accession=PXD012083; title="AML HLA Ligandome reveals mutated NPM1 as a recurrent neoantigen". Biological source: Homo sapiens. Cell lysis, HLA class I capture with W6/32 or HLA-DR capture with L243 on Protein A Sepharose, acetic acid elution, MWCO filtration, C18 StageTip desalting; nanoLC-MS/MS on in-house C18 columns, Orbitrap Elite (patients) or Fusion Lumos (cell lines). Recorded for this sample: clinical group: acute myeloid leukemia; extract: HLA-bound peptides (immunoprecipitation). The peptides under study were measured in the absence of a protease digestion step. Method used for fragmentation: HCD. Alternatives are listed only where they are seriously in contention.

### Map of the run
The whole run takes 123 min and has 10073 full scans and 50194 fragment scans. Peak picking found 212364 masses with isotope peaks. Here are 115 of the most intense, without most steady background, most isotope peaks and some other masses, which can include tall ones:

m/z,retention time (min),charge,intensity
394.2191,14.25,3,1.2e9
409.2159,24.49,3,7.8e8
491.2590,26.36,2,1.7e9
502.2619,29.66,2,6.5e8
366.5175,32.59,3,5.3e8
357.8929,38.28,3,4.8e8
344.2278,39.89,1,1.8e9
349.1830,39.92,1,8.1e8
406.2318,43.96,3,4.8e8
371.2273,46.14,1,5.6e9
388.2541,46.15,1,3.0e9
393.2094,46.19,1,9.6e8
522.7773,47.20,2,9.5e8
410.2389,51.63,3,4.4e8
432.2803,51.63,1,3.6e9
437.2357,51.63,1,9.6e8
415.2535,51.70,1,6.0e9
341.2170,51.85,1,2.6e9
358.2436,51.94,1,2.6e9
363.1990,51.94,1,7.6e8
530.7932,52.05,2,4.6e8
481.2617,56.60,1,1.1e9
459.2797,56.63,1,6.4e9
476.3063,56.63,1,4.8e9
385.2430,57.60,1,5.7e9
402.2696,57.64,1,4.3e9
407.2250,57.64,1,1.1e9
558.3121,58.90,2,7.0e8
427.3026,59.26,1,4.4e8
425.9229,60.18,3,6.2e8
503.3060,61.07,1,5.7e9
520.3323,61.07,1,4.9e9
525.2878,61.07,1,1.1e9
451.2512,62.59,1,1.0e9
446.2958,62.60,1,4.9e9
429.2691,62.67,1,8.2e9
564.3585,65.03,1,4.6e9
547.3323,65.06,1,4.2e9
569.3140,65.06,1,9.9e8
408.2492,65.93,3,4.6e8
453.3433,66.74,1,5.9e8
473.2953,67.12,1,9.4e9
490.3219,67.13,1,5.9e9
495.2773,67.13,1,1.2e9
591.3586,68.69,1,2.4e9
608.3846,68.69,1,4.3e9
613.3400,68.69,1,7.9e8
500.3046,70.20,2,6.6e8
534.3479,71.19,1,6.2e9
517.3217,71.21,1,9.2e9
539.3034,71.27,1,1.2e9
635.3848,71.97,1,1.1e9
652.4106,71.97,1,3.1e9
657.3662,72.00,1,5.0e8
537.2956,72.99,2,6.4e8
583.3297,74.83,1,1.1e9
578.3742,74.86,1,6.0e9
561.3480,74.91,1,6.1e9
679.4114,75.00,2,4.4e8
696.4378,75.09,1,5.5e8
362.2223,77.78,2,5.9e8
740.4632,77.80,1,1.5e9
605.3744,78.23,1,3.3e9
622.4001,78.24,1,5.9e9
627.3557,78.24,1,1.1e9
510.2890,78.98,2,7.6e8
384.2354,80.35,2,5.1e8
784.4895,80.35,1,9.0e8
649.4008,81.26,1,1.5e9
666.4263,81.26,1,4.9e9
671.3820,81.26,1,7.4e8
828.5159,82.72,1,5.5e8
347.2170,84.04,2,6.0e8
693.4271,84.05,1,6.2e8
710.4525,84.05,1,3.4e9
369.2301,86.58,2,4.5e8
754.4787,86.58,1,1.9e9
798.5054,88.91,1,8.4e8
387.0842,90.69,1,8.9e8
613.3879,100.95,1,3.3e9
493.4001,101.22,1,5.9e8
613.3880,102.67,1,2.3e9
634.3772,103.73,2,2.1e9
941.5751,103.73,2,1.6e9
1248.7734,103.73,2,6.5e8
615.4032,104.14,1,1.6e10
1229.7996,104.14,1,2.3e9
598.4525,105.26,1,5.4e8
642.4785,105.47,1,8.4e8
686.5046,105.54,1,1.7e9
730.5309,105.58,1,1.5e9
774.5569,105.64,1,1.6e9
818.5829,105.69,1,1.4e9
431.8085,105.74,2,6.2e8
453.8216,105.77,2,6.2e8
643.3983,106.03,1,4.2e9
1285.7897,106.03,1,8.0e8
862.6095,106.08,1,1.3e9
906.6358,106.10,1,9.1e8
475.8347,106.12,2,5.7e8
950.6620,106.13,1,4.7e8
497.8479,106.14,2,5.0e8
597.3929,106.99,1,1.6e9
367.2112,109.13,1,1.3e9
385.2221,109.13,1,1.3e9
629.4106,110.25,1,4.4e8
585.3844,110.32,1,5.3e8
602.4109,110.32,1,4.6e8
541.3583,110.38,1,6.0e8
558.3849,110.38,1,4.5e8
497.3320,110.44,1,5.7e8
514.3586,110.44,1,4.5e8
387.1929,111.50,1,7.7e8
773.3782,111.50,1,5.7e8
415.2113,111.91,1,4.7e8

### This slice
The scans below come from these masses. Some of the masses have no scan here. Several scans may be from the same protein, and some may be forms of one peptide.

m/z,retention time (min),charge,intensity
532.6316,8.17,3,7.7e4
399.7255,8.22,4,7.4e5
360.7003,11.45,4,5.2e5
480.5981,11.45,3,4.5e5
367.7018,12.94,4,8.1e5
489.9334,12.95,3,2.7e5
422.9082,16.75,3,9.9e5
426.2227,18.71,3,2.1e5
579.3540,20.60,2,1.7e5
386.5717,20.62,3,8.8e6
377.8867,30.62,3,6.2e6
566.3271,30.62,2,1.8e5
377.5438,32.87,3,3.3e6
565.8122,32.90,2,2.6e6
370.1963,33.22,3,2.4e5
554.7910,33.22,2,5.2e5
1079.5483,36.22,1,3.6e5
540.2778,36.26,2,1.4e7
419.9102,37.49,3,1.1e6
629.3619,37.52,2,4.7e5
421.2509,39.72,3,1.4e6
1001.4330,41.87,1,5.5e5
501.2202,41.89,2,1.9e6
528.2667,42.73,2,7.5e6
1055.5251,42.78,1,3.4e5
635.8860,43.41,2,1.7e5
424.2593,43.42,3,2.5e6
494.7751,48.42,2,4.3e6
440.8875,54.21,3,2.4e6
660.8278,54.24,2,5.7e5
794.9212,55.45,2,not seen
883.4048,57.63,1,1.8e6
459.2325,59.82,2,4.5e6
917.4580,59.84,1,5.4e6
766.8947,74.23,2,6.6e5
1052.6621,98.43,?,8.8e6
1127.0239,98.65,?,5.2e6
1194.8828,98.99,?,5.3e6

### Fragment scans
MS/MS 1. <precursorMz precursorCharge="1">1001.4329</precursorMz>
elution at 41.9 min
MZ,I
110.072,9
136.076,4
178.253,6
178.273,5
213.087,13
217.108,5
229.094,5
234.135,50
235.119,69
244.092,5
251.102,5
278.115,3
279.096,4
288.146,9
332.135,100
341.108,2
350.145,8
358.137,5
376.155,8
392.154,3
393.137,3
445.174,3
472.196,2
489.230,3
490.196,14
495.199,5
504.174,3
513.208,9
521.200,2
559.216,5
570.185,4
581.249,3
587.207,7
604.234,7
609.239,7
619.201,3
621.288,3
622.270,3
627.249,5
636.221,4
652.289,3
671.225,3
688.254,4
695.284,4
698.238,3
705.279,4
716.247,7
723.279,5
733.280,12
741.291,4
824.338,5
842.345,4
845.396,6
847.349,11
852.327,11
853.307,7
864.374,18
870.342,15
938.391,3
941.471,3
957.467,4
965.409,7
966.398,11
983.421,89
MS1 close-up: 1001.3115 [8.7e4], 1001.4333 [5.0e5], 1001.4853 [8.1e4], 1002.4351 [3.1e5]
Top hit: HPDYNNEL
Conf.: 98%
Source protein: PDZ domain-containing protein 11 (PDZD11, Q5EBL8)
Peak identities: y(4) (489.230) | y(5) (652.289) | y(7) (864.374) | b(2) (235.119) | b(3) (350.145) | b(4) (513.208) | b(5) (627.249) | b(6) (741.291) | b(7) (870.342) | y(4)-NH3 (472.196) | y(7)-NH3 (847.349) | b(4)-H2O (495.199) | b(5)-H2O (609.239) | b(6)-H2O (723.279) | b(7)-H2O (852.327) | b(7)-NH3 (853.307) | a(7) (842.345) | precursor-H2O (983.421) | internal-PD (213.087) | internal-NN (229.094) | internal-NE (244.092) | internal-DY-CO (251.102) | internal-YN (278.115) | internal-DY (279.096) | internal-NNE (358.137) | internal-YNN (392.154) | internal-PDYN (490.196) | internal-YNNE (521.200) | internal-PDYNN (604.234) | internal-PDYNNE (733.280) | immonium H (110.072) | immonium Y (136.076)

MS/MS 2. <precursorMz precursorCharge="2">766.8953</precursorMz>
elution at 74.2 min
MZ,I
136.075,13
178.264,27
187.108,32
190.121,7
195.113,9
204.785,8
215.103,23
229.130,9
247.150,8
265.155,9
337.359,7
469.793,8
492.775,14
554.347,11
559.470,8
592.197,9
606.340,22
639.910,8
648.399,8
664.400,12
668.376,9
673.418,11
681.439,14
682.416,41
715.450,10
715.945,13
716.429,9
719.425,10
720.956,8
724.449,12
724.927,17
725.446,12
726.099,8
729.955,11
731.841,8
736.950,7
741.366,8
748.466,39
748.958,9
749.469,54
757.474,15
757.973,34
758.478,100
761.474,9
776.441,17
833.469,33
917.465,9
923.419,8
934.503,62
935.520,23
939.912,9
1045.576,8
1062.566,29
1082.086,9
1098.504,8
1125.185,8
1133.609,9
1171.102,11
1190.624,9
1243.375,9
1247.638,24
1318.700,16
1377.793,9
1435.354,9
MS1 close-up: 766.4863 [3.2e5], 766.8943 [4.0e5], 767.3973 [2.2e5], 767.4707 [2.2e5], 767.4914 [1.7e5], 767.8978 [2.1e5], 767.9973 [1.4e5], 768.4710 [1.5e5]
Top hit: DVAGGAQTGGLGFNLR
Conf.: 99%
Source protein: Tyrosine-protein phosphatase non-receptor type 18 (PTPN18, Q99952)
Peak identities: y(5) (606.340) | y(6) (719.425) | y(7) (776.441) | y(8) (833.469) | y(9) (934.503) | y(10) (1062.566) | y(11) (1133.609) | y(12) (1190.624) | y(13) (1247.638) | y(14) (1318.700) | b(2) (215.103) | a(2) (187.108)

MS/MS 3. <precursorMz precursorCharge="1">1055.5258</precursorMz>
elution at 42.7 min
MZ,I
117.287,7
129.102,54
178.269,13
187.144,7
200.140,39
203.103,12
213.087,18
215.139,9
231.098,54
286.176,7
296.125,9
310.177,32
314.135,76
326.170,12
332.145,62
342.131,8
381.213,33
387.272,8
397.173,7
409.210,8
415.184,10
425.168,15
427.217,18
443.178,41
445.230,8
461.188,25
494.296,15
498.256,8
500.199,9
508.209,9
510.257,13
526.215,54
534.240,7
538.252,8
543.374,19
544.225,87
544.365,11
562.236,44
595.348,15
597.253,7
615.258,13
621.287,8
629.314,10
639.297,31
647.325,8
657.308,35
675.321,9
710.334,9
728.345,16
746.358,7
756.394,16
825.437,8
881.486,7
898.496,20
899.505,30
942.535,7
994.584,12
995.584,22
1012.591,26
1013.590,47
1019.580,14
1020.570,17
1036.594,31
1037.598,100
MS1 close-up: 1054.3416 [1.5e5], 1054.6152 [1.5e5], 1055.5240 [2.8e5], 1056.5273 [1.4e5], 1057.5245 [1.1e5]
Top hit: TETETIAKY
Conf.: 99%
Source protein: Vacuolar protein sorting-associated protein 26A (VPS26A, O75436)
Peak identities: y(2) (310.177) | y(3) (381.213) | y(4) (494.296) | y(5) (595.348) | y(7) (825.437) | b(2) (231.098) | b(3) (332.145) | b(4) (461.188) | b(5) (562.236) | b(6) (675.321) | b(7) (746.358) | b(4)-H2O (443.178) | b(5)-H2O (544.225) | b(6)-H2O (657.308) | b(7)-H2O (728.345) | a(2) (203.103) | a(5) (534.240) | a(6) (647.325) | internal-TIA (286.176) | internal-TETI (445.230)

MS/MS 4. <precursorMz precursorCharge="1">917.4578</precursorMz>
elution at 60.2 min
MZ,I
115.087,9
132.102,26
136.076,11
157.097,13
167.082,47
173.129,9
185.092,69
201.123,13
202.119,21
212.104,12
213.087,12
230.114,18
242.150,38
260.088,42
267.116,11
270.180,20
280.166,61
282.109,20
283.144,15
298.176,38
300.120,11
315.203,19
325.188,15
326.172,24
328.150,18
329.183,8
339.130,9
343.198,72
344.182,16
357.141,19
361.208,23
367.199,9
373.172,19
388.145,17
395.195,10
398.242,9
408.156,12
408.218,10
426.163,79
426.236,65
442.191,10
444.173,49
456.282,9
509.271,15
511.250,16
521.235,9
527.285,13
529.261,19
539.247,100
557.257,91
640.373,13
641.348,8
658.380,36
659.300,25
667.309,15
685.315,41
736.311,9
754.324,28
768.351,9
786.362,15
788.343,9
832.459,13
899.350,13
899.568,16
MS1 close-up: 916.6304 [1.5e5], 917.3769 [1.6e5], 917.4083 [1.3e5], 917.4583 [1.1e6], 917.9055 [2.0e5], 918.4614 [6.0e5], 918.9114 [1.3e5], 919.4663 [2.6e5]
Top hit: SGDPSIQTL
Conf.: 99%
Source protein: Transmembrane protein 256 (TMEM256, Q8N2U0)
Peak identities: y(1) (132.102) | y(3) (361.208) | y(6) (658.380) | b(3) (260.088) | b(4) (357.141) | b(5) (444.173) | b(6) (557.257) | b(7) (685.315) | b(8) (786.362) | y(3)-H2O (343.198) | y(4)-H2O (456.282) | y(6)-H2O (640.373) | y(6)-NH3 (641.348) | b(4)-H2O (339.130) | b(5)-H2O (426.163) | b(6)-H2O (539.247) | b(7)-H2O (667.309) | b(8)-H2O (768.351) | a(6) (529.261) | internal-PSI-H2O (280.166) | internal-DPS-H2O (282.109) | internal-PSI (298.176) | internal-DPS (300.120) | internal-SIQ (329.183) | internal-PSIQ (426.236) | internal-PSIQT (527.285)

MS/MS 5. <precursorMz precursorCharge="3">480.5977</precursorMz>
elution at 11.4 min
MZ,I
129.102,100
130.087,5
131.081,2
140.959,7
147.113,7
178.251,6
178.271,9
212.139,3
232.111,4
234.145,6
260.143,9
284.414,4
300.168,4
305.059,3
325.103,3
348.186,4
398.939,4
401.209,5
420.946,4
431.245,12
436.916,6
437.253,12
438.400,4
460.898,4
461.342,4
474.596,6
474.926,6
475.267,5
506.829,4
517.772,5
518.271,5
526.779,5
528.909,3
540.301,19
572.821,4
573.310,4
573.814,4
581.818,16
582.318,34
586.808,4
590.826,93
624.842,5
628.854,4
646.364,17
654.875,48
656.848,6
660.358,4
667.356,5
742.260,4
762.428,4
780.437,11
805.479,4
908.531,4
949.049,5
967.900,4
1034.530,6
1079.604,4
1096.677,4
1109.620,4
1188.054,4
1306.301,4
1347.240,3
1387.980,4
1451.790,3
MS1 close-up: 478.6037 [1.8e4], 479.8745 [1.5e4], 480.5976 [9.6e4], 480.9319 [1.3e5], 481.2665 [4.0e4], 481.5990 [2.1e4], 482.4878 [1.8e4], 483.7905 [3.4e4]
Top hit: MKTGNKIRYNSK
Conf.: 99%
Source protein: Large ribosomal subunit protein eL39 (RPL39, P62891) (or a close relative)
Peak identities: y(1) (147.113) | y(2) (234.145) | y(3) (348.186) | y(5) (667.356) | y(6) (780.437) | y(7) (908.531) | y(9) (1079.604) | y(9)²⁺ (540.301) | y(10)²⁺ (590.826) | y(11)²⁺ (654.875) | y(11)³⁺ (436.916) | b(2) (260.143) | y(1)-H2O (129.102) | y(1)-NH3 (130.087) | y(6)-H2O (762.428) | y(10)-H2O²⁺ (581.818) | y(10)-NH3²⁺ (582.318) | y(11)-NH3²⁺ (646.364) | precursor-H2O³⁺ (474.596) | precursor-NH3³⁺ (474.926) | internal-GNK (300.168)

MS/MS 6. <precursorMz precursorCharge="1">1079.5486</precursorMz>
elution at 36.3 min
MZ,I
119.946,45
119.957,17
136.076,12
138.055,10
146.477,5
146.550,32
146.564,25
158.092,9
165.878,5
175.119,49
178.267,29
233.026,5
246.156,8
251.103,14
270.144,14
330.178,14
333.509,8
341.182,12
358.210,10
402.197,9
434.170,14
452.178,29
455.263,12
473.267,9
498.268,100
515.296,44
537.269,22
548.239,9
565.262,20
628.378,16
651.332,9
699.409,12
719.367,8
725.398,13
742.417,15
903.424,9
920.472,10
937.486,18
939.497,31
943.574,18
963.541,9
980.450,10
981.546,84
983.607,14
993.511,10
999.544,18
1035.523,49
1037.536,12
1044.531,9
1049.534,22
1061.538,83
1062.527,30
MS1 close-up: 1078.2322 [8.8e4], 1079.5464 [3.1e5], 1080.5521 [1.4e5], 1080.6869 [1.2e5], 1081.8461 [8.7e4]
Top hit: YSSNIPATAR
Conf.: 99%
Source protein: Low-density lipoprotein receptor-related protein 5 (LRP5, O75197)
Peak identities: y(1) (175.119) | y(2) (246.156) | y(5) (515.296) | y(6) (628.378) | y(7) (742.417) | b(2) (251.103) | b(4) (452.178) | b(5) (565.262) | y(5)-NH3 (498.268) | y(7)-NH3 (725.398) | b(5)-NH3 (548.239) | a(5) (537.269) | precursor-H2O (1061.538) | precursor-NH3 (1062.527) | internal-PAT (270.144) | internal-PATA (341.182) | internal-SSNI (402.197) | immonium Y (136.076)

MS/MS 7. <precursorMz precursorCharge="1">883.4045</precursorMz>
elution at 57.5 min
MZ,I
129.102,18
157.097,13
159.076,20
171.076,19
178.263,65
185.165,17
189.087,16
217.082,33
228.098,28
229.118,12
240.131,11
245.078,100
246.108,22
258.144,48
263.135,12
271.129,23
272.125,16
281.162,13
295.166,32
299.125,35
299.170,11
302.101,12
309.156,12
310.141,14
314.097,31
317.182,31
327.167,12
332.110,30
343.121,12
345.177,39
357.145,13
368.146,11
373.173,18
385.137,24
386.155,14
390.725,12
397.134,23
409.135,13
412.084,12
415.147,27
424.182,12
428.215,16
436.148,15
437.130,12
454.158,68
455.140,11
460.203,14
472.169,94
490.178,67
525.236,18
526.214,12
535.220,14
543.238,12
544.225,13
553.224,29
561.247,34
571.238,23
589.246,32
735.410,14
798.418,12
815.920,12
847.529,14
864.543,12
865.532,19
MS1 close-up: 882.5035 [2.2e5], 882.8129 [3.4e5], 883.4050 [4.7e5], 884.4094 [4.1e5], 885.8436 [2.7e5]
Top hit: DESTGVIY
Conf.: 85%
Source protein: PRELI domain-containing protein 2 (PRELID2, Q8N945)
Peak identities: y(2) (295.166) | b(2) (245.078) | b(3) (332.110) | b(5) (490.178) | b(6) (589.246) | b(4)-H2O (415.147) | b(5)-H2O (472.169) | b(6)-H2O (571.238) | a(2) (217.082) | internal-STG-H2O (228.098) | internal-STG (246.108) | internal-TGV (258.144) | internal-STGV (345.177)

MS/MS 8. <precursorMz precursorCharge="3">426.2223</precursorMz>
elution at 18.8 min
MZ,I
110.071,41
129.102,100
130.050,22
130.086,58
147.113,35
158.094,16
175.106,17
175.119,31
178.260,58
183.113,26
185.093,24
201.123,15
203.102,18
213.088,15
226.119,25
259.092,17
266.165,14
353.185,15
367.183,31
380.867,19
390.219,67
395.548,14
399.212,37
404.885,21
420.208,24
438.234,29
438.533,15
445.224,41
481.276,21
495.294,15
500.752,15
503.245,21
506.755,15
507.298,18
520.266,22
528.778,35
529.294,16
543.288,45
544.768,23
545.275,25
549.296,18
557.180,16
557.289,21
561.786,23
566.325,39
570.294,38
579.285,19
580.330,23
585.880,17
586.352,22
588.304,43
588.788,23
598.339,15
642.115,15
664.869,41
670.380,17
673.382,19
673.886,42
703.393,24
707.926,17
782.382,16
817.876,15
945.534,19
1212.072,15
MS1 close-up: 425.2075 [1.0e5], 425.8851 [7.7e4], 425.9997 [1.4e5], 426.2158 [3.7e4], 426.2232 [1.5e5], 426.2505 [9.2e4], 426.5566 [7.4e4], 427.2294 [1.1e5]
Top hit: TTEELHKYQK
Conf.: 99%
Source protein: Kinesin-like protein KIF20A (KIF20A, O95235)
Peak identities: y(1) (147.113) | y(3) (438.234) | y(4) (566.325) | y(5) (703.393) | y(7) (945.534) | y(9)²⁺ (588.304) | b(2) (203.102) | b(7)²⁺ (420.208) | y(1)-H2O (129.102) | y(1)-NH3 (130.086) | y(4)-NH3 (549.296) | y(8)-H2O²⁺ (528.778) | b(2)-H2O (185.093) | a(2) (175.106) | immonium H (110.071)

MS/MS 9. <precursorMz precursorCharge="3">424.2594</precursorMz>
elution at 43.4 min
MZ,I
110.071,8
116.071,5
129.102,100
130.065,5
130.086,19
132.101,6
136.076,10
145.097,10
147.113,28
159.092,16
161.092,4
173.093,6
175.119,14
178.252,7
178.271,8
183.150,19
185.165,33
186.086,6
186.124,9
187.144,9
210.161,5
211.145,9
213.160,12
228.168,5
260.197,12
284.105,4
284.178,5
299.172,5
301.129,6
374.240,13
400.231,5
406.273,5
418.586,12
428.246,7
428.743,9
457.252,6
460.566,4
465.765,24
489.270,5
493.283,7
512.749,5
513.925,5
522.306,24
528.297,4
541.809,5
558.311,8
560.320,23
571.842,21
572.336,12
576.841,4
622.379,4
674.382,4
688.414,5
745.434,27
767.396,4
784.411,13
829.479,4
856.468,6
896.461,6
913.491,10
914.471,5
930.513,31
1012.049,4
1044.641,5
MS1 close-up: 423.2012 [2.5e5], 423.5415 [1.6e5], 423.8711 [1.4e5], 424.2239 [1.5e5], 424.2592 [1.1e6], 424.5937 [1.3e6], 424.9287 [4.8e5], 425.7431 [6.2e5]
Top hit: KVLGQGKWNLK
Conf.: 99%
Source protein: G2/mitotic-specific cyclin-B2 (CCNB2, O95067)
Peak identities: y(1) (147.113) | y(2) (260.197) | y(3) (374.240) | y(4) (560.320) | y(5) (688.414) | y(6) (745.434) | y(8) (930.513) | y(8)²⁺ (465.765) | y(9)²⁺ (522.306) | y(10)²⁺ (571.842) | b(2) (228.168) | y(1)-H2O (129.102) | y(1)-NH3 (130.086) | y(7)-NH3 (856.468) | y(7)-NH3²⁺ (428.743) | y(8)-NH3 (913.491) | y(8)-NH3²⁺ (457.252) | b(2)-H2O (210.161) | b(2)-NH3 (211.145) | precursor-NH3³⁺ (418.586) | internal-VL-CO (185.165) | internal-GQ (186.086) | internal-GK (186.124) | internal-VL (213.160) | internal-LGQ (299.172) | internal-WN (301.129) | immonium W (159.092)

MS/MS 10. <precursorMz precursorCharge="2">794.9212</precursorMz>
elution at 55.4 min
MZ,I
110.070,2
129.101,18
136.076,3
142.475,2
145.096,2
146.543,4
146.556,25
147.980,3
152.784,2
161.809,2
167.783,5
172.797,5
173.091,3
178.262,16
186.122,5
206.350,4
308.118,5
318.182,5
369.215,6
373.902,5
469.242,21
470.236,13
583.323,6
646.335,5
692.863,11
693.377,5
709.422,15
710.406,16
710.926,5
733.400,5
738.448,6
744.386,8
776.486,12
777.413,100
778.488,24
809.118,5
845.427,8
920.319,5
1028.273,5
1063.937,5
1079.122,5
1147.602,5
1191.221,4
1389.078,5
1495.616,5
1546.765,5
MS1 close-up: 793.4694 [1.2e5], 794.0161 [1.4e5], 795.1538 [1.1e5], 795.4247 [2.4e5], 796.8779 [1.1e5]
Top hit: unknown

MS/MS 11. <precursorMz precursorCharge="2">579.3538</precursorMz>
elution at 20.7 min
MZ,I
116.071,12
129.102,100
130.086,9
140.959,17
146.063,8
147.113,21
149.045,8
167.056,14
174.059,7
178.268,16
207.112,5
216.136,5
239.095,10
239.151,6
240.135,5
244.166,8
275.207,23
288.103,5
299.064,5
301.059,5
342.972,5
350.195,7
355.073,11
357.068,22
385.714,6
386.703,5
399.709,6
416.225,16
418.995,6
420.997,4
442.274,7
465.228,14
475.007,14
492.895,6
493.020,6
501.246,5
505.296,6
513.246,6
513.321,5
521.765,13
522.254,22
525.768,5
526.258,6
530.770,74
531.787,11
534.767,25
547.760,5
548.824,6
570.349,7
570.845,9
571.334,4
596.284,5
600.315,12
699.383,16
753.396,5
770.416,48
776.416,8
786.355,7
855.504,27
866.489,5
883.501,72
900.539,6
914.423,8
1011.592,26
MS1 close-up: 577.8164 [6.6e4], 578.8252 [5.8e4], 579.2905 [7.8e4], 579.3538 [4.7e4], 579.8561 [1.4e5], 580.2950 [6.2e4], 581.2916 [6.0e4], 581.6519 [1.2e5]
Top hit: RTNEVVAIKK
Conf.: 99%
Source protein: Serine/threonine-protein kinase TAO1 (TAOK1, Q7L7X3)
Peak identities: y(1) (147.113) | y(2) (275.207) | y(8) (900.539) | b(4) (501.246) | b(5) (600.315) | b(6) (699.383) | b(6)²⁺ (350.195) | b(7) (770.416) | b(7)²⁺ (385.714) | b(8) (883.501) | b(9) (1011.592) | y(1)-H2O (129.102) | y(1)-NH3 (130.086) | y(8)-NH3²⁺ (442.274) | b(7)-NH3 (753.396) | b(8)-NH3 (866.489) | a(8) (855.504) | precursor-H2O²⁺ (570.349) | precursor-NH3²⁺ (570.845)

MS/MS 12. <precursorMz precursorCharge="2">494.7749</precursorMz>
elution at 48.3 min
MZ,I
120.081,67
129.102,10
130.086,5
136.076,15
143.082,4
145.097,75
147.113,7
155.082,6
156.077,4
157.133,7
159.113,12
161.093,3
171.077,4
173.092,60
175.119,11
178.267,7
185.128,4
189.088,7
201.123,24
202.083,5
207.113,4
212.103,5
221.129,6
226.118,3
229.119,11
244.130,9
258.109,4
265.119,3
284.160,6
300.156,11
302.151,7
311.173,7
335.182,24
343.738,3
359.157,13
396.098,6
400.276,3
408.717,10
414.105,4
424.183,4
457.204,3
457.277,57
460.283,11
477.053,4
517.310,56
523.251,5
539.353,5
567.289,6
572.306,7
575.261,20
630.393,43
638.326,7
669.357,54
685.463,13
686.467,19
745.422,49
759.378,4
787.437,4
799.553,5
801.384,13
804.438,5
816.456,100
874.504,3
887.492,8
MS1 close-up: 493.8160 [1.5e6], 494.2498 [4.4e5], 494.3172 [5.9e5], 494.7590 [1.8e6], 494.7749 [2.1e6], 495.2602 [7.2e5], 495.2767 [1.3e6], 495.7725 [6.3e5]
Top hit: TAADLGSVVR
Conf.: 99%
Source protein: Kinesin-like protein KIF20A (KIF20A, O95235)
Peak identities: y(1) (175.119) | y(5) (517.310) | y(6) (630.393) | y(7) (745.422) | y(8) (816.456) | y(9) (887.492) | b(2) (173.092) | b(3) (244.130) | b(4) (359.157) | b(2)-H2O (155.082) | b(3)-H2O (226.118) | a(2) (145.097) | internal-AA (143.082) | internal-DL-CO (201.123) | internal-DL (229.119) | internal-AAD (258.109) | internal-ADL (300.156)

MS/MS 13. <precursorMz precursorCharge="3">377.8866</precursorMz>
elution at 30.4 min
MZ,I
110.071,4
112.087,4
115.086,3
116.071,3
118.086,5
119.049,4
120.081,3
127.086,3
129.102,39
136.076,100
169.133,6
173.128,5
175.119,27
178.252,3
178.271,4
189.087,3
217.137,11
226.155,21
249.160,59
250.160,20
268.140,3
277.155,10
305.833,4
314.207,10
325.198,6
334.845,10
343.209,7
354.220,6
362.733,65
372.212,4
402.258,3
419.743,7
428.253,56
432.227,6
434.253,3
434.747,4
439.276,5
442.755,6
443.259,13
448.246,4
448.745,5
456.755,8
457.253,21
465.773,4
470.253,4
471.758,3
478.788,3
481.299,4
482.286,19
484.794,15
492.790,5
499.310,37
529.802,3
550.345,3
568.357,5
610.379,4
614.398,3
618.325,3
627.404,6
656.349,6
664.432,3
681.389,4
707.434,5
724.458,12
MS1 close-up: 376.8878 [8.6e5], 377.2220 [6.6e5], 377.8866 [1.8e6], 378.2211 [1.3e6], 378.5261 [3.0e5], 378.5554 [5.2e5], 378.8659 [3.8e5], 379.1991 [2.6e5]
Top hit: YIMPKPARR
Conf.: 99%
Source protein: Integrator complex subunit 4 (INTS4, Q96HW7)
Peak identities: y(1) (175.119) | y(3) (402.258) | y(4) (499.310) | y(4)²⁺ (250.160) | y(5) (627.404) | y(5)²⁺ (314.207) | y(6) (724.458) | y(6)²⁺ (362.733) | y(7)²⁺ (428.253) | y(8)²⁺ (484.794) | b(2) (277.155) | y(4)-H2O (481.299) | y(4)-NH3 (482.286) | y(5)-NH3 (610.379) | y(6)-NH3 (707.434) | y(6)-NH3²⁺ (354.220) | y(7)-NH3²⁺ (419.743) | a(2) (249.160) | precursor-NH3³⁺ (372.212) | internal-PK (226.155) | internal-PAR (325.198) | internal-PKPAR (550.345) | immonium R-NH3 (112.087) | immonium Y (136.076)

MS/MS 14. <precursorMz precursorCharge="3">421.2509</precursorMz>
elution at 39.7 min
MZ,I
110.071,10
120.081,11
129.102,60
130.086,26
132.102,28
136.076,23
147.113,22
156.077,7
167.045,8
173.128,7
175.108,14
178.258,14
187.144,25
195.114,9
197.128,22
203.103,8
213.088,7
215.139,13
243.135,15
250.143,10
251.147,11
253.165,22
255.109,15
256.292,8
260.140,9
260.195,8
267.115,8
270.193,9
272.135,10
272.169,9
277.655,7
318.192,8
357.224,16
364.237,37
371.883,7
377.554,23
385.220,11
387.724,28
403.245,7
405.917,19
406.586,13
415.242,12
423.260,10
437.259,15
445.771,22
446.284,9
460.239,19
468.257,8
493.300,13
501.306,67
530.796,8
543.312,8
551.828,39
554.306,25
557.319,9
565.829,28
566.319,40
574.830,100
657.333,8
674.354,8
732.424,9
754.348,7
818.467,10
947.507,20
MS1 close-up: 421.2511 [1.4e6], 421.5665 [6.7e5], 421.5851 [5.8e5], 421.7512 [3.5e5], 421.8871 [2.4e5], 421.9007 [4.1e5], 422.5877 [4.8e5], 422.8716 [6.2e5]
Top hit: LRYANRVKEL
Conf.: 99%
Source protein: Kinesin-like protein KIF2A (KIF2A, O00139)
Peak identities: y(1) (132.102) | y(7)²⁺ (415.242) | y(9)²⁺ (574.830) | b(2) (270.193) | b(6)²⁺ (387.724) | b(7)²⁺ (437.259) | b(8)²⁺ (501.306) | b(9)²⁺ (565.829) | y(2)-H2O (243.135) | y(9)-NH3²⁺ (566.319) | b(2)-NH3 (253.165) | b(9)-NH3²⁺ (557.319) | immonium Y (136.076)

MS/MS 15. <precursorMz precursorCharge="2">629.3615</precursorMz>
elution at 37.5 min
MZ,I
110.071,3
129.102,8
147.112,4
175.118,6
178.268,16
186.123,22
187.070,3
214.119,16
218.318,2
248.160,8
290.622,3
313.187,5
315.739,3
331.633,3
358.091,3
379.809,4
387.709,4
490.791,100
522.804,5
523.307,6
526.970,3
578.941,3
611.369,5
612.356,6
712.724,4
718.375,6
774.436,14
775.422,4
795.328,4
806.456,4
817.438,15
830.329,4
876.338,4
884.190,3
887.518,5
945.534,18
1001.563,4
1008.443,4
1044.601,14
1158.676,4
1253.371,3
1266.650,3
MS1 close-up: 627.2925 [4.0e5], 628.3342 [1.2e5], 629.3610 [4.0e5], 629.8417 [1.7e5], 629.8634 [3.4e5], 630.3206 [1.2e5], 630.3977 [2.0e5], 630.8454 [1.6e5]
Top hit: NVVKVNENLTK
Conf.: 99%
Source protein: G2/mitotic-specific cyclin-B2 (CCNB2, O95067)
Peak identities: y(1) (147.112) | y(2) (248.160) | y(6) (718.375) | y(7) (817.438) | y(8) (945.534) | y(9) (1044.601) | y(9)²⁺ (522.804) | b(2) (214.119) | b(3) (313.187) | y(1)-H2O (129.102) | a(2) (186.123) | y(9)²⁺ isotope (523.307)

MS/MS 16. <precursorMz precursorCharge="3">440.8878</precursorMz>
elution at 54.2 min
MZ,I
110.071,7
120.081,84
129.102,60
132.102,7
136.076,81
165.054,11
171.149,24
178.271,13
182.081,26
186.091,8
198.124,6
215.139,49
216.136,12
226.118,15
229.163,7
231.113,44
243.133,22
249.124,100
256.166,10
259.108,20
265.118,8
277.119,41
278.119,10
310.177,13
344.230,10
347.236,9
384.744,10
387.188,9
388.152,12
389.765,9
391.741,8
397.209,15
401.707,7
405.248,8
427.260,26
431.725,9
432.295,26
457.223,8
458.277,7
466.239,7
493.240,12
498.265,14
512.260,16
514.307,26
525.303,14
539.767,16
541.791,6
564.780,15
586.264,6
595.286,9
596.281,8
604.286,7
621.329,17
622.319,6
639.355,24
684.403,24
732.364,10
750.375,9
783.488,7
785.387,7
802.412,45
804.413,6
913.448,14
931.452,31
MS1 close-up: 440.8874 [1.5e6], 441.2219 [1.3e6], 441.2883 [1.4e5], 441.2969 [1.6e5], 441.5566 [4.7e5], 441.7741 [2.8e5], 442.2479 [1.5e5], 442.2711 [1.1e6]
Top hit: IEFEYNKSKY
Conf.: 99%
Source protein: Vacuolar protein sorting-associated protein 26A (VPS26A, O75436) (or a close relative)
Peak identities: y(1) (182.081) | y(2) (310.177) | y(3) (397.209) | y(4) (525.303) | y(5) (639.355) | y(6) (802.412) | y(6)²⁺ (401.707) | y(7) (931.452) | y(7)²⁺ (466.239) | y(8)²⁺ (539.767) | y(9)²⁺ (604.286) | b(2) (243.133) | y(5)-H2O (621.329) | y(5)-NH3 (622.319) | y(6)-NH3 (785.387) | y(7)-H2O (913.448) | y(7)-H2O²⁺ (457.223) | y(9)-H2O²⁺ (595.286) | a(2) (215.139) | internal-KS-H2O (198.124) | internal-KS (216.136) | internal-EF-CO (249.124) | internal-EF-H2O (259.108) | internal-EF (277.119) | internal-KSK (344.230) | internal-YNKS (493.240) | immonium F (120.081) | immonium Y (136.076)

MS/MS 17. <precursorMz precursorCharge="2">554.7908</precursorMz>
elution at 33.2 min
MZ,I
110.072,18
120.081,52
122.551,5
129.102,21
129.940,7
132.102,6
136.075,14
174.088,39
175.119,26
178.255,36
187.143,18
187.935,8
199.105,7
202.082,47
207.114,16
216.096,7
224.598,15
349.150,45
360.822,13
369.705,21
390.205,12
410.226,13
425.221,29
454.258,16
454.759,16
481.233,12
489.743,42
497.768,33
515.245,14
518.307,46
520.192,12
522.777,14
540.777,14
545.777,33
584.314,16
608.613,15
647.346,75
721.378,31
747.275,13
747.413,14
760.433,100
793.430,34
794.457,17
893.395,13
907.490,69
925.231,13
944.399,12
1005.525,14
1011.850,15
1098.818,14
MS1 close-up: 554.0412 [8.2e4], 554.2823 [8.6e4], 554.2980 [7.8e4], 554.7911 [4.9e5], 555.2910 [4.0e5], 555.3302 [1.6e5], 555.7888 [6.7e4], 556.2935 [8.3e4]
Top hit: NSFLESQKR
Conf.: 99%
Source protein: Serine/threonine-protein kinase TAO1 (TAOK1, Q7L7X3)
Peak identities: y(1) (175.119) | y(4) (518.307) | y(5) (647.346) | y(6) (760.433) | y(7) (907.490) | y(7)²⁺ (454.258) | y(8)²⁺ (497.768) | b(2) (202.082) | b(3) (349.150) | a(2) (174.088) | internal-SQ (216.096) | immonium F (120.081) | y(7)²⁺ isotope (454.759)

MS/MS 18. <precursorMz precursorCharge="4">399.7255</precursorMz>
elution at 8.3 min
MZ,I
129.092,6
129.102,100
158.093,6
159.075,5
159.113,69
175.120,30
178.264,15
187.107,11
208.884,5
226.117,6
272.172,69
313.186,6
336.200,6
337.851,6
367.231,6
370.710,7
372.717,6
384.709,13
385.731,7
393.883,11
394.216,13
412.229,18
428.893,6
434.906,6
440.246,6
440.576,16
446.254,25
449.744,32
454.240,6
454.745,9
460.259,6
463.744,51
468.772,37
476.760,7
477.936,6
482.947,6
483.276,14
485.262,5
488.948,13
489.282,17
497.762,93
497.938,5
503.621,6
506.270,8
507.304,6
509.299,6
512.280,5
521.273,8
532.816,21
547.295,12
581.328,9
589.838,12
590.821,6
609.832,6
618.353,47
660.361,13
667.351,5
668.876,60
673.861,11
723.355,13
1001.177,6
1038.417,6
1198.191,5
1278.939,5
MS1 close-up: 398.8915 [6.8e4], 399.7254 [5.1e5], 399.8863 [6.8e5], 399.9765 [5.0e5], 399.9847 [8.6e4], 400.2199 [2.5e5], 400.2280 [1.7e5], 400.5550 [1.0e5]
Compared with scan 5, the neutral mass is about 156.10 Da heavier. Moved by the same mass, divided by the ion's charge: that scan's y(9)²⁺ to 618.353 (y(10)²⁺ here), y(10)²⁺ to 668.876 (y(11)²⁺ here), y(11)³⁺ to 488.948 (y(12)³⁺ here).
Top hit: MKTGNKIRYNSKR
Conf.: 99%
Source protein: Large ribosomal subunit protein eL39 (RPL39, P62891) (or a close relative)
Peak identities: y(1) (175.120) | y(5) (667.351) | y(6)²⁺ (412.229) | y(7)²⁺ (468.772) | y(8)²⁺ (532.816) | y(9)²⁺ (589.838) | y(10)²⁺ (618.353) | y(11)²⁺ (668.876) | y(11)³⁺ (446.254) | y(12)³⁺ (488.948) | b(6) (660.361) | y(1)-NH3 (158.093) | y(7)-NH3²⁺ (460.259) | y(9)-NH3²⁺ (581.328) | y(10)-NH3²⁺ (609.832) | internal-IRYN (547.295) | y(12)³⁺ isotope (489.282)

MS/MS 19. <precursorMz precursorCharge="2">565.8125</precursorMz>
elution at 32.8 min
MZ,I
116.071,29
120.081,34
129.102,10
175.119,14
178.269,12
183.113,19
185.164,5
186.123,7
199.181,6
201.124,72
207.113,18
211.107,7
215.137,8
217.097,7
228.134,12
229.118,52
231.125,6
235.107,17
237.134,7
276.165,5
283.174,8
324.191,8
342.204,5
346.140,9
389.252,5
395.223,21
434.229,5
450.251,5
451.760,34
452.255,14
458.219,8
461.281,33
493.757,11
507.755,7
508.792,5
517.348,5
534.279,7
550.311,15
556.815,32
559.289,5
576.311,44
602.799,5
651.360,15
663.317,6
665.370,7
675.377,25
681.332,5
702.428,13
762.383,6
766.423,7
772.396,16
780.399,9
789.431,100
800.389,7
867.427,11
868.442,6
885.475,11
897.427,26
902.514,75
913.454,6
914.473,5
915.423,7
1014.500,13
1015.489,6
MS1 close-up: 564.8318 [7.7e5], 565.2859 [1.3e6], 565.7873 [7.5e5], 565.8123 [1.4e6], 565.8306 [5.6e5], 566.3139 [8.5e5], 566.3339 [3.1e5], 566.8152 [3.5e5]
Top hit: EVINVDGTKR
Conf.: 99%
Source protein: Low-density lipoprotein receptor-related protein 5 (LRP5, O75197)
Peak identities: y(1) (175.119) | y(4) (461.281) | y(5) (576.311) | y(6) (675.377) | y(7) (789.431) | y(8) (902.514) | y(8)²⁺ (451.760) | b(2) (229.118) | b(3) (342.204) | y(5)-NH3 (559.289) | y(7)-NH3 (772.396) | y(8)-NH3 (885.475) | b(2)-H2O (211.107) | b(3)-H2O (324.191) | a(2) (201.124) | precursor-H2O²⁺ (556.815) | internal-IN (228.134)

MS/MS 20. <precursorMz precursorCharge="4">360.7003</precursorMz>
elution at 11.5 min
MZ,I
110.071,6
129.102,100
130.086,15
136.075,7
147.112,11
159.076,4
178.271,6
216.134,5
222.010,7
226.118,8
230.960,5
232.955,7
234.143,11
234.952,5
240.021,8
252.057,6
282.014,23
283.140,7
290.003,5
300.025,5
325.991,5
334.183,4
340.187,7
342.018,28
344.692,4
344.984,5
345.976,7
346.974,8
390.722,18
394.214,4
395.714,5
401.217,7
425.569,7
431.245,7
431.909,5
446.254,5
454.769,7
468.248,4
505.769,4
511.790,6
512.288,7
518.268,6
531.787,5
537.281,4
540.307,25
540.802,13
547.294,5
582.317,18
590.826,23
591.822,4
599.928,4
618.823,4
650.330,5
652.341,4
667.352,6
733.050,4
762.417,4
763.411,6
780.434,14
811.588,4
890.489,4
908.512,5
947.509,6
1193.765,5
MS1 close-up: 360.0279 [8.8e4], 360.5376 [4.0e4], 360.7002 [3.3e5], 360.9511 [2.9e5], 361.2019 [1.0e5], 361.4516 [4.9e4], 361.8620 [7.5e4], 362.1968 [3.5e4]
Same neutral mass as scan 5, in a different charge state and at about the same time. Shared peaks include scan 5's y(1), y(2), y(5), y(6), y(9)²⁺ and y(10)²⁺.
Top hit: MKTGNKIRYNSK
Conf.: 99%
Source protein: Large ribosomal subunit protein eL39 (RPL39, P62891) (or a close relative)
Peak identities: y(1) (147.112) | y(2) (234.143) | y(5) (667.352) | y(5)²⁺ (334.183) | y(6) (780.434) | y(6)²⁺ (390.722) | y(7)²⁺ (454.769) | y(8)²⁺ (511.790) | y(9)²⁺ (540.307) | y(10)²⁺ (590.826) | y(10)³⁺ (394.214) | y(1)-H2O (129.102) | y(1)-NH3 (130.086) | y(2)-H2O (216.134) | y(5)-NH3 (650.330) | y(6)-H2O (762.417) | y(6)-NH3 (763.411) | y(7)-NH3²⁺ (446.254) | y(9)-NH3²⁺ (531.787) | y(10)-NH3²⁺ (582.317) | internal-KTGN (401.217) | internal-IRYN (547.294) | immonium Y (136.075) | y(8)²⁺ isotope (512.288)

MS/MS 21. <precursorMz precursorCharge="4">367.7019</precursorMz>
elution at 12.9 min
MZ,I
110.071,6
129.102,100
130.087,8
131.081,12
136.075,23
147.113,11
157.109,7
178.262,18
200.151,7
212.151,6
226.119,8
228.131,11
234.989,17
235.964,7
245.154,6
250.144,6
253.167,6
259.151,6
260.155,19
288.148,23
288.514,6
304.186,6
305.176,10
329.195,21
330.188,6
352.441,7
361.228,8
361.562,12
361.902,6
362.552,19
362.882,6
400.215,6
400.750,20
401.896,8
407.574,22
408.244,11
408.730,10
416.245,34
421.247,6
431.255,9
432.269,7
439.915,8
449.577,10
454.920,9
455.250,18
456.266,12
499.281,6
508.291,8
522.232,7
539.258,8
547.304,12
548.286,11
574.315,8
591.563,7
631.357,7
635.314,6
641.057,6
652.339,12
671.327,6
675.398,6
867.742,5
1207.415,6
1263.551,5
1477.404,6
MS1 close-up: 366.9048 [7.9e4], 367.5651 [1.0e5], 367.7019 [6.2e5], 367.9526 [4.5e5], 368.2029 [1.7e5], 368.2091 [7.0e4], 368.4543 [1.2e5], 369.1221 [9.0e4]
Top hit: RMKTGNKIRYNS
Conf.: 99%
Source protein: Large ribosomal subunit protein eL39 (RPL39, P62891) (or a close relative)
Peak identities: y(4) (539.258) | y(5) (652.339) | b(2) (288.148) | b(3) (416.245) | b(4)²⁺ (259.151) | b(5) (574.315) | b(7)²⁺ (408.730) | b(9)³⁺ (362.552) | b(11)³⁺ (454.920) | y(4)-NH3 (522.232) | y(5)-NH3 (635.314) | b(4)-H2O (499.281) | b(4)-H2O²⁺ (250.144) | b(6)-NH3 (671.327) | b(7)-NH3²⁺ (400.215) | b(8)-H2O²⁺ (456.266) | a(2) (260.155) | internal-IRYN (547.304) | immonium Y (136.075)

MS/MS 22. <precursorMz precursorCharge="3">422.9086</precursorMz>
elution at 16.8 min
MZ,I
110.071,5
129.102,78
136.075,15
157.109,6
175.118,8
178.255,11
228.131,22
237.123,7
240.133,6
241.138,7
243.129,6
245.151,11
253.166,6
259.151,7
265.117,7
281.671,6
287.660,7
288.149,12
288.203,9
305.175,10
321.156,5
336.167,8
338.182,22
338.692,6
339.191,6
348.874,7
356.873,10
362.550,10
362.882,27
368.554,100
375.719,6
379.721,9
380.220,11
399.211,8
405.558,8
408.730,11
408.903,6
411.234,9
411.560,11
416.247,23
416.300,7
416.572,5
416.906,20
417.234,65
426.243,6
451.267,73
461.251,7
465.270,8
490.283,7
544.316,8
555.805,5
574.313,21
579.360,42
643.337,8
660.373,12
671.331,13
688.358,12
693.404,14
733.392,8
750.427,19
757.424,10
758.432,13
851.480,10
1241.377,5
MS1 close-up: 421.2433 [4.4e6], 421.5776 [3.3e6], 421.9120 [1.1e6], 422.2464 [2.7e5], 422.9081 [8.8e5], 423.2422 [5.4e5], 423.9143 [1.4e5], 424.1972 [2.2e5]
Against scan 21, this peptide measures about 201.07 Da lighter. The peaks in common include that scan's b(2), b(3), b(4)²⁺, b(5) and b(7)²⁺. Moved by the same mass: scan 21's y(4) to 338.182 (y(2) here), y(5) to 451.267 (y(3) here).
Top hit: RMKTGNKIRY
Conf.: 99%
Source protein: Large ribosomal subunit protein eL39 (RPL39, P62891) (or a close relative)
Peak identities: y(2) (338.182) | y(3) (451.267) | y(4) (579.360) | y(5) (693.404) | y(6) (750.427) | y(6)²⁺ (375.719) | y(7) (851.480) | y(7)²⁺ (426.243) | y(8)²⁺ (490.283) | y(9)²⁺ (555.805) | b(2) (288.149) | b(3) (416.247) | b(4)²⁺ (259.151) | b(5) (574.313) | b(5)²⁺ (287.660) | b(6) (688.358) | b(7)²⁺ (408.730) | b(8)²⁺ (465.270) | y(2)-NH3 (321.156) | y(4)-NH3²⁺ (281.671) | y(5)-NH3²⁺ (338.692) | y(6)-NH3 (733.392) | b(3)-NH3 (399.211) | b(6)-NH3 (671.331) | b(6)-NH3²⁺ (336.167) | precursor-H2O³⁺ (416.906) | precursor-NH3³⁺ (417.234) | immonium Y (136.075)

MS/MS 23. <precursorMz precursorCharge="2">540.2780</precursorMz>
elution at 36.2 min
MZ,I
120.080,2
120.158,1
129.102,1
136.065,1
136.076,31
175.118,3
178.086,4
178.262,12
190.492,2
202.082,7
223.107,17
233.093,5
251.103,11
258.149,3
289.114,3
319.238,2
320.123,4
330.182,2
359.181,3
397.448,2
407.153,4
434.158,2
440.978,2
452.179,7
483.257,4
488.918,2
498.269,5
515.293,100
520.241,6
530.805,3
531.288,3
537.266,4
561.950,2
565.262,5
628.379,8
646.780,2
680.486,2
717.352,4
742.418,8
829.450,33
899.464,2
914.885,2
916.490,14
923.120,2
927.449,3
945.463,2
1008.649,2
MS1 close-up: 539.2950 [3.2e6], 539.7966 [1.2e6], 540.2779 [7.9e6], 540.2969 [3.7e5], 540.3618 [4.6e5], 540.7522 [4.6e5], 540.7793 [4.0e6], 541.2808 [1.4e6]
Same neutral mass as scan 6, in a different charge state and at about the same time. The peaks in common include that scan's b(2), b(4), b(5), y(1), y(5), y(6) and y(7).
Top hit: YSSNIPATAR
Conf.: 99%
Source protein: Low-density lipoprotein receptor-related protein 5 (LRP5, O75197)
Peak identities: y(1) (175.118) | y(5) (515.293) | y(5)²⁺ (258.149) | y(6) (628.379) | y(7) (742.418) | y(8) (829.450) | y(9) (916.490) | b(2) (251.103) | b(4) (452.179) | b(5) (565.262) | y(3)-NH3 (330.182) | y(5)-NH3 (498.269) | y(9)-NH3 (899.464) | b(2)-H2O (233.093) | b(3)-H2O (320.123) | b(4)-H2O (434.158) | a(2) (223.107) | a(5) (537.266) | internal-SN (202.082) | internal-SSN (289.114) | immonium Y (136.076)

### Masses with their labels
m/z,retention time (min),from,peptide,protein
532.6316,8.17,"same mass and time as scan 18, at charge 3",MKTGNKIRYNSKR,RPL39 (or a close relative)
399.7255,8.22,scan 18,MKTGNKIRYNSKR,RPL39 (or a close relative)
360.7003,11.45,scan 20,MKTGNKIRYNSK,RPL39 (or a close relative)
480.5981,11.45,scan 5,MKTGNKIRYNSK,RPL39 (or a close relative)
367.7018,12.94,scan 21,RMKTGNKIRYNS,RPL39 (or a close relative)
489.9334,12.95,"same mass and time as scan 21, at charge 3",RMKTGNKIRYNS,RPL39 (or a close relative)
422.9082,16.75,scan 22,RMKTGNKIRY,RPL39 (or a close relative)
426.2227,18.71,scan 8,TTEELHKYQK,KIF20A
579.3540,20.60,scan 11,RTNEVVAIKK,TAOK1
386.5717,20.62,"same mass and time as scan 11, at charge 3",RTNEVVAIKK,TAOK1
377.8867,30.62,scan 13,YIMPKPARR,INTS4
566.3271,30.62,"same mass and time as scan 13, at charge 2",YIMPKPARR,INTS4
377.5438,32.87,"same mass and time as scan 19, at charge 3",EVINVDGTKR,LRP5
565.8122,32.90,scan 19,EVINVDGTKR,LRP5
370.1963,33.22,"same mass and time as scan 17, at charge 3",NSFLESQKR,TAOK1
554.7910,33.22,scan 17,NSFLESQKR,TAOK1
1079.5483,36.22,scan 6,YSSNIPATAR,LRP5
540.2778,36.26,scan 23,YSSNIPATAR,LRP5
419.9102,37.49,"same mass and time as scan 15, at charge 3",NVVKVNENLTK,CCNB2
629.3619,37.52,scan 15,NVVKVNENLTK,CCNB2
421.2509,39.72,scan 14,LRYANRVKEL,KIF2A
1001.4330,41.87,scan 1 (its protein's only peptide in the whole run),HPDYNNEL,PDZD11 (rests on one peptide)
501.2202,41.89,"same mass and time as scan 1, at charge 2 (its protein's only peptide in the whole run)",HPDYNNEL,PDZD11 (rests on one peptide)
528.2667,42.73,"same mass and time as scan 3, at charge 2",TETETIAKY,VPS26A
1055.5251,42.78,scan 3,TETETIAKY,VPS26A
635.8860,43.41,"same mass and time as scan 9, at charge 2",KVLGQGKWNLK,CCNB2
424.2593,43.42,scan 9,KVLGQGKWNLK,CCNB2
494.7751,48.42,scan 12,TAADLGSVVR,KIF20A
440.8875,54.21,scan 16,IEFEYNKSKY,VPS26A (or a close relative)
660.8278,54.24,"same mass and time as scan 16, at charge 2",IEFEYNKSKY,VPS26A (or a close relative)
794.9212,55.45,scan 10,no label,-
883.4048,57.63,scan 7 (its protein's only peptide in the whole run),DESTGVIY,PRELID2 (rests on one peptide)
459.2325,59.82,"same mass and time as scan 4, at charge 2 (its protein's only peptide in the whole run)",SGDPSIQTL,TMEM256 (rests on one peptide)
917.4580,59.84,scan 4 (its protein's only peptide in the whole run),SGDPSIQTL,TMEM256 (rests on one peptide)
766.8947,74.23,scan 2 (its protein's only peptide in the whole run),DVAGGAQTGGLGFNLR,PTPN18 (rests on one peptide)
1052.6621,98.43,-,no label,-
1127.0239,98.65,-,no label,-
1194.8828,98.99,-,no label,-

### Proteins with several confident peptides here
- Scans 3 and 16: 2 peptides of Vacuolar protein sorting-associated protein 26A (VPS26A, O75436). These scans cover residues 176-185 and 225-233 of its 327 residues. 1 of the peptides could also come from a close relative.
- Scans 5, 18, 20, 21 and 22: 4 peptides of Large ribosomal subunit protein eL39 (RPL39, P62891). These scans cover residues 28-41 of its 51 residues. Each could also come from a close relative.
- Scans 6, 19 and 23: 2 peptides of Low-density lipoprotein receptor-related protein 5 (LRP5, O75197). These scans cover residues 528-537 and 1517-1526 of its 1615 residues.
- Scans 8 and 12: 2 peptides of Kinesin-like protein KIF20A (KIF20A, O95235). These scans cover residues 27-36 and 706-715 of its 890 residues.
- Scans 9 and 15: 2 peptides of G2/mitotic-specific cyclin-B2 (CCNB2, O95067). These scans cover residues 318-328 and 350-360 of its 398 residues.
- Scans 11 and 17: 2 peptides of Serine/threonine-protein kinase TAO1 (TAOK1, Q7L7X3). These scans cover residues 49-58 and 549-557 of its 1001 residues.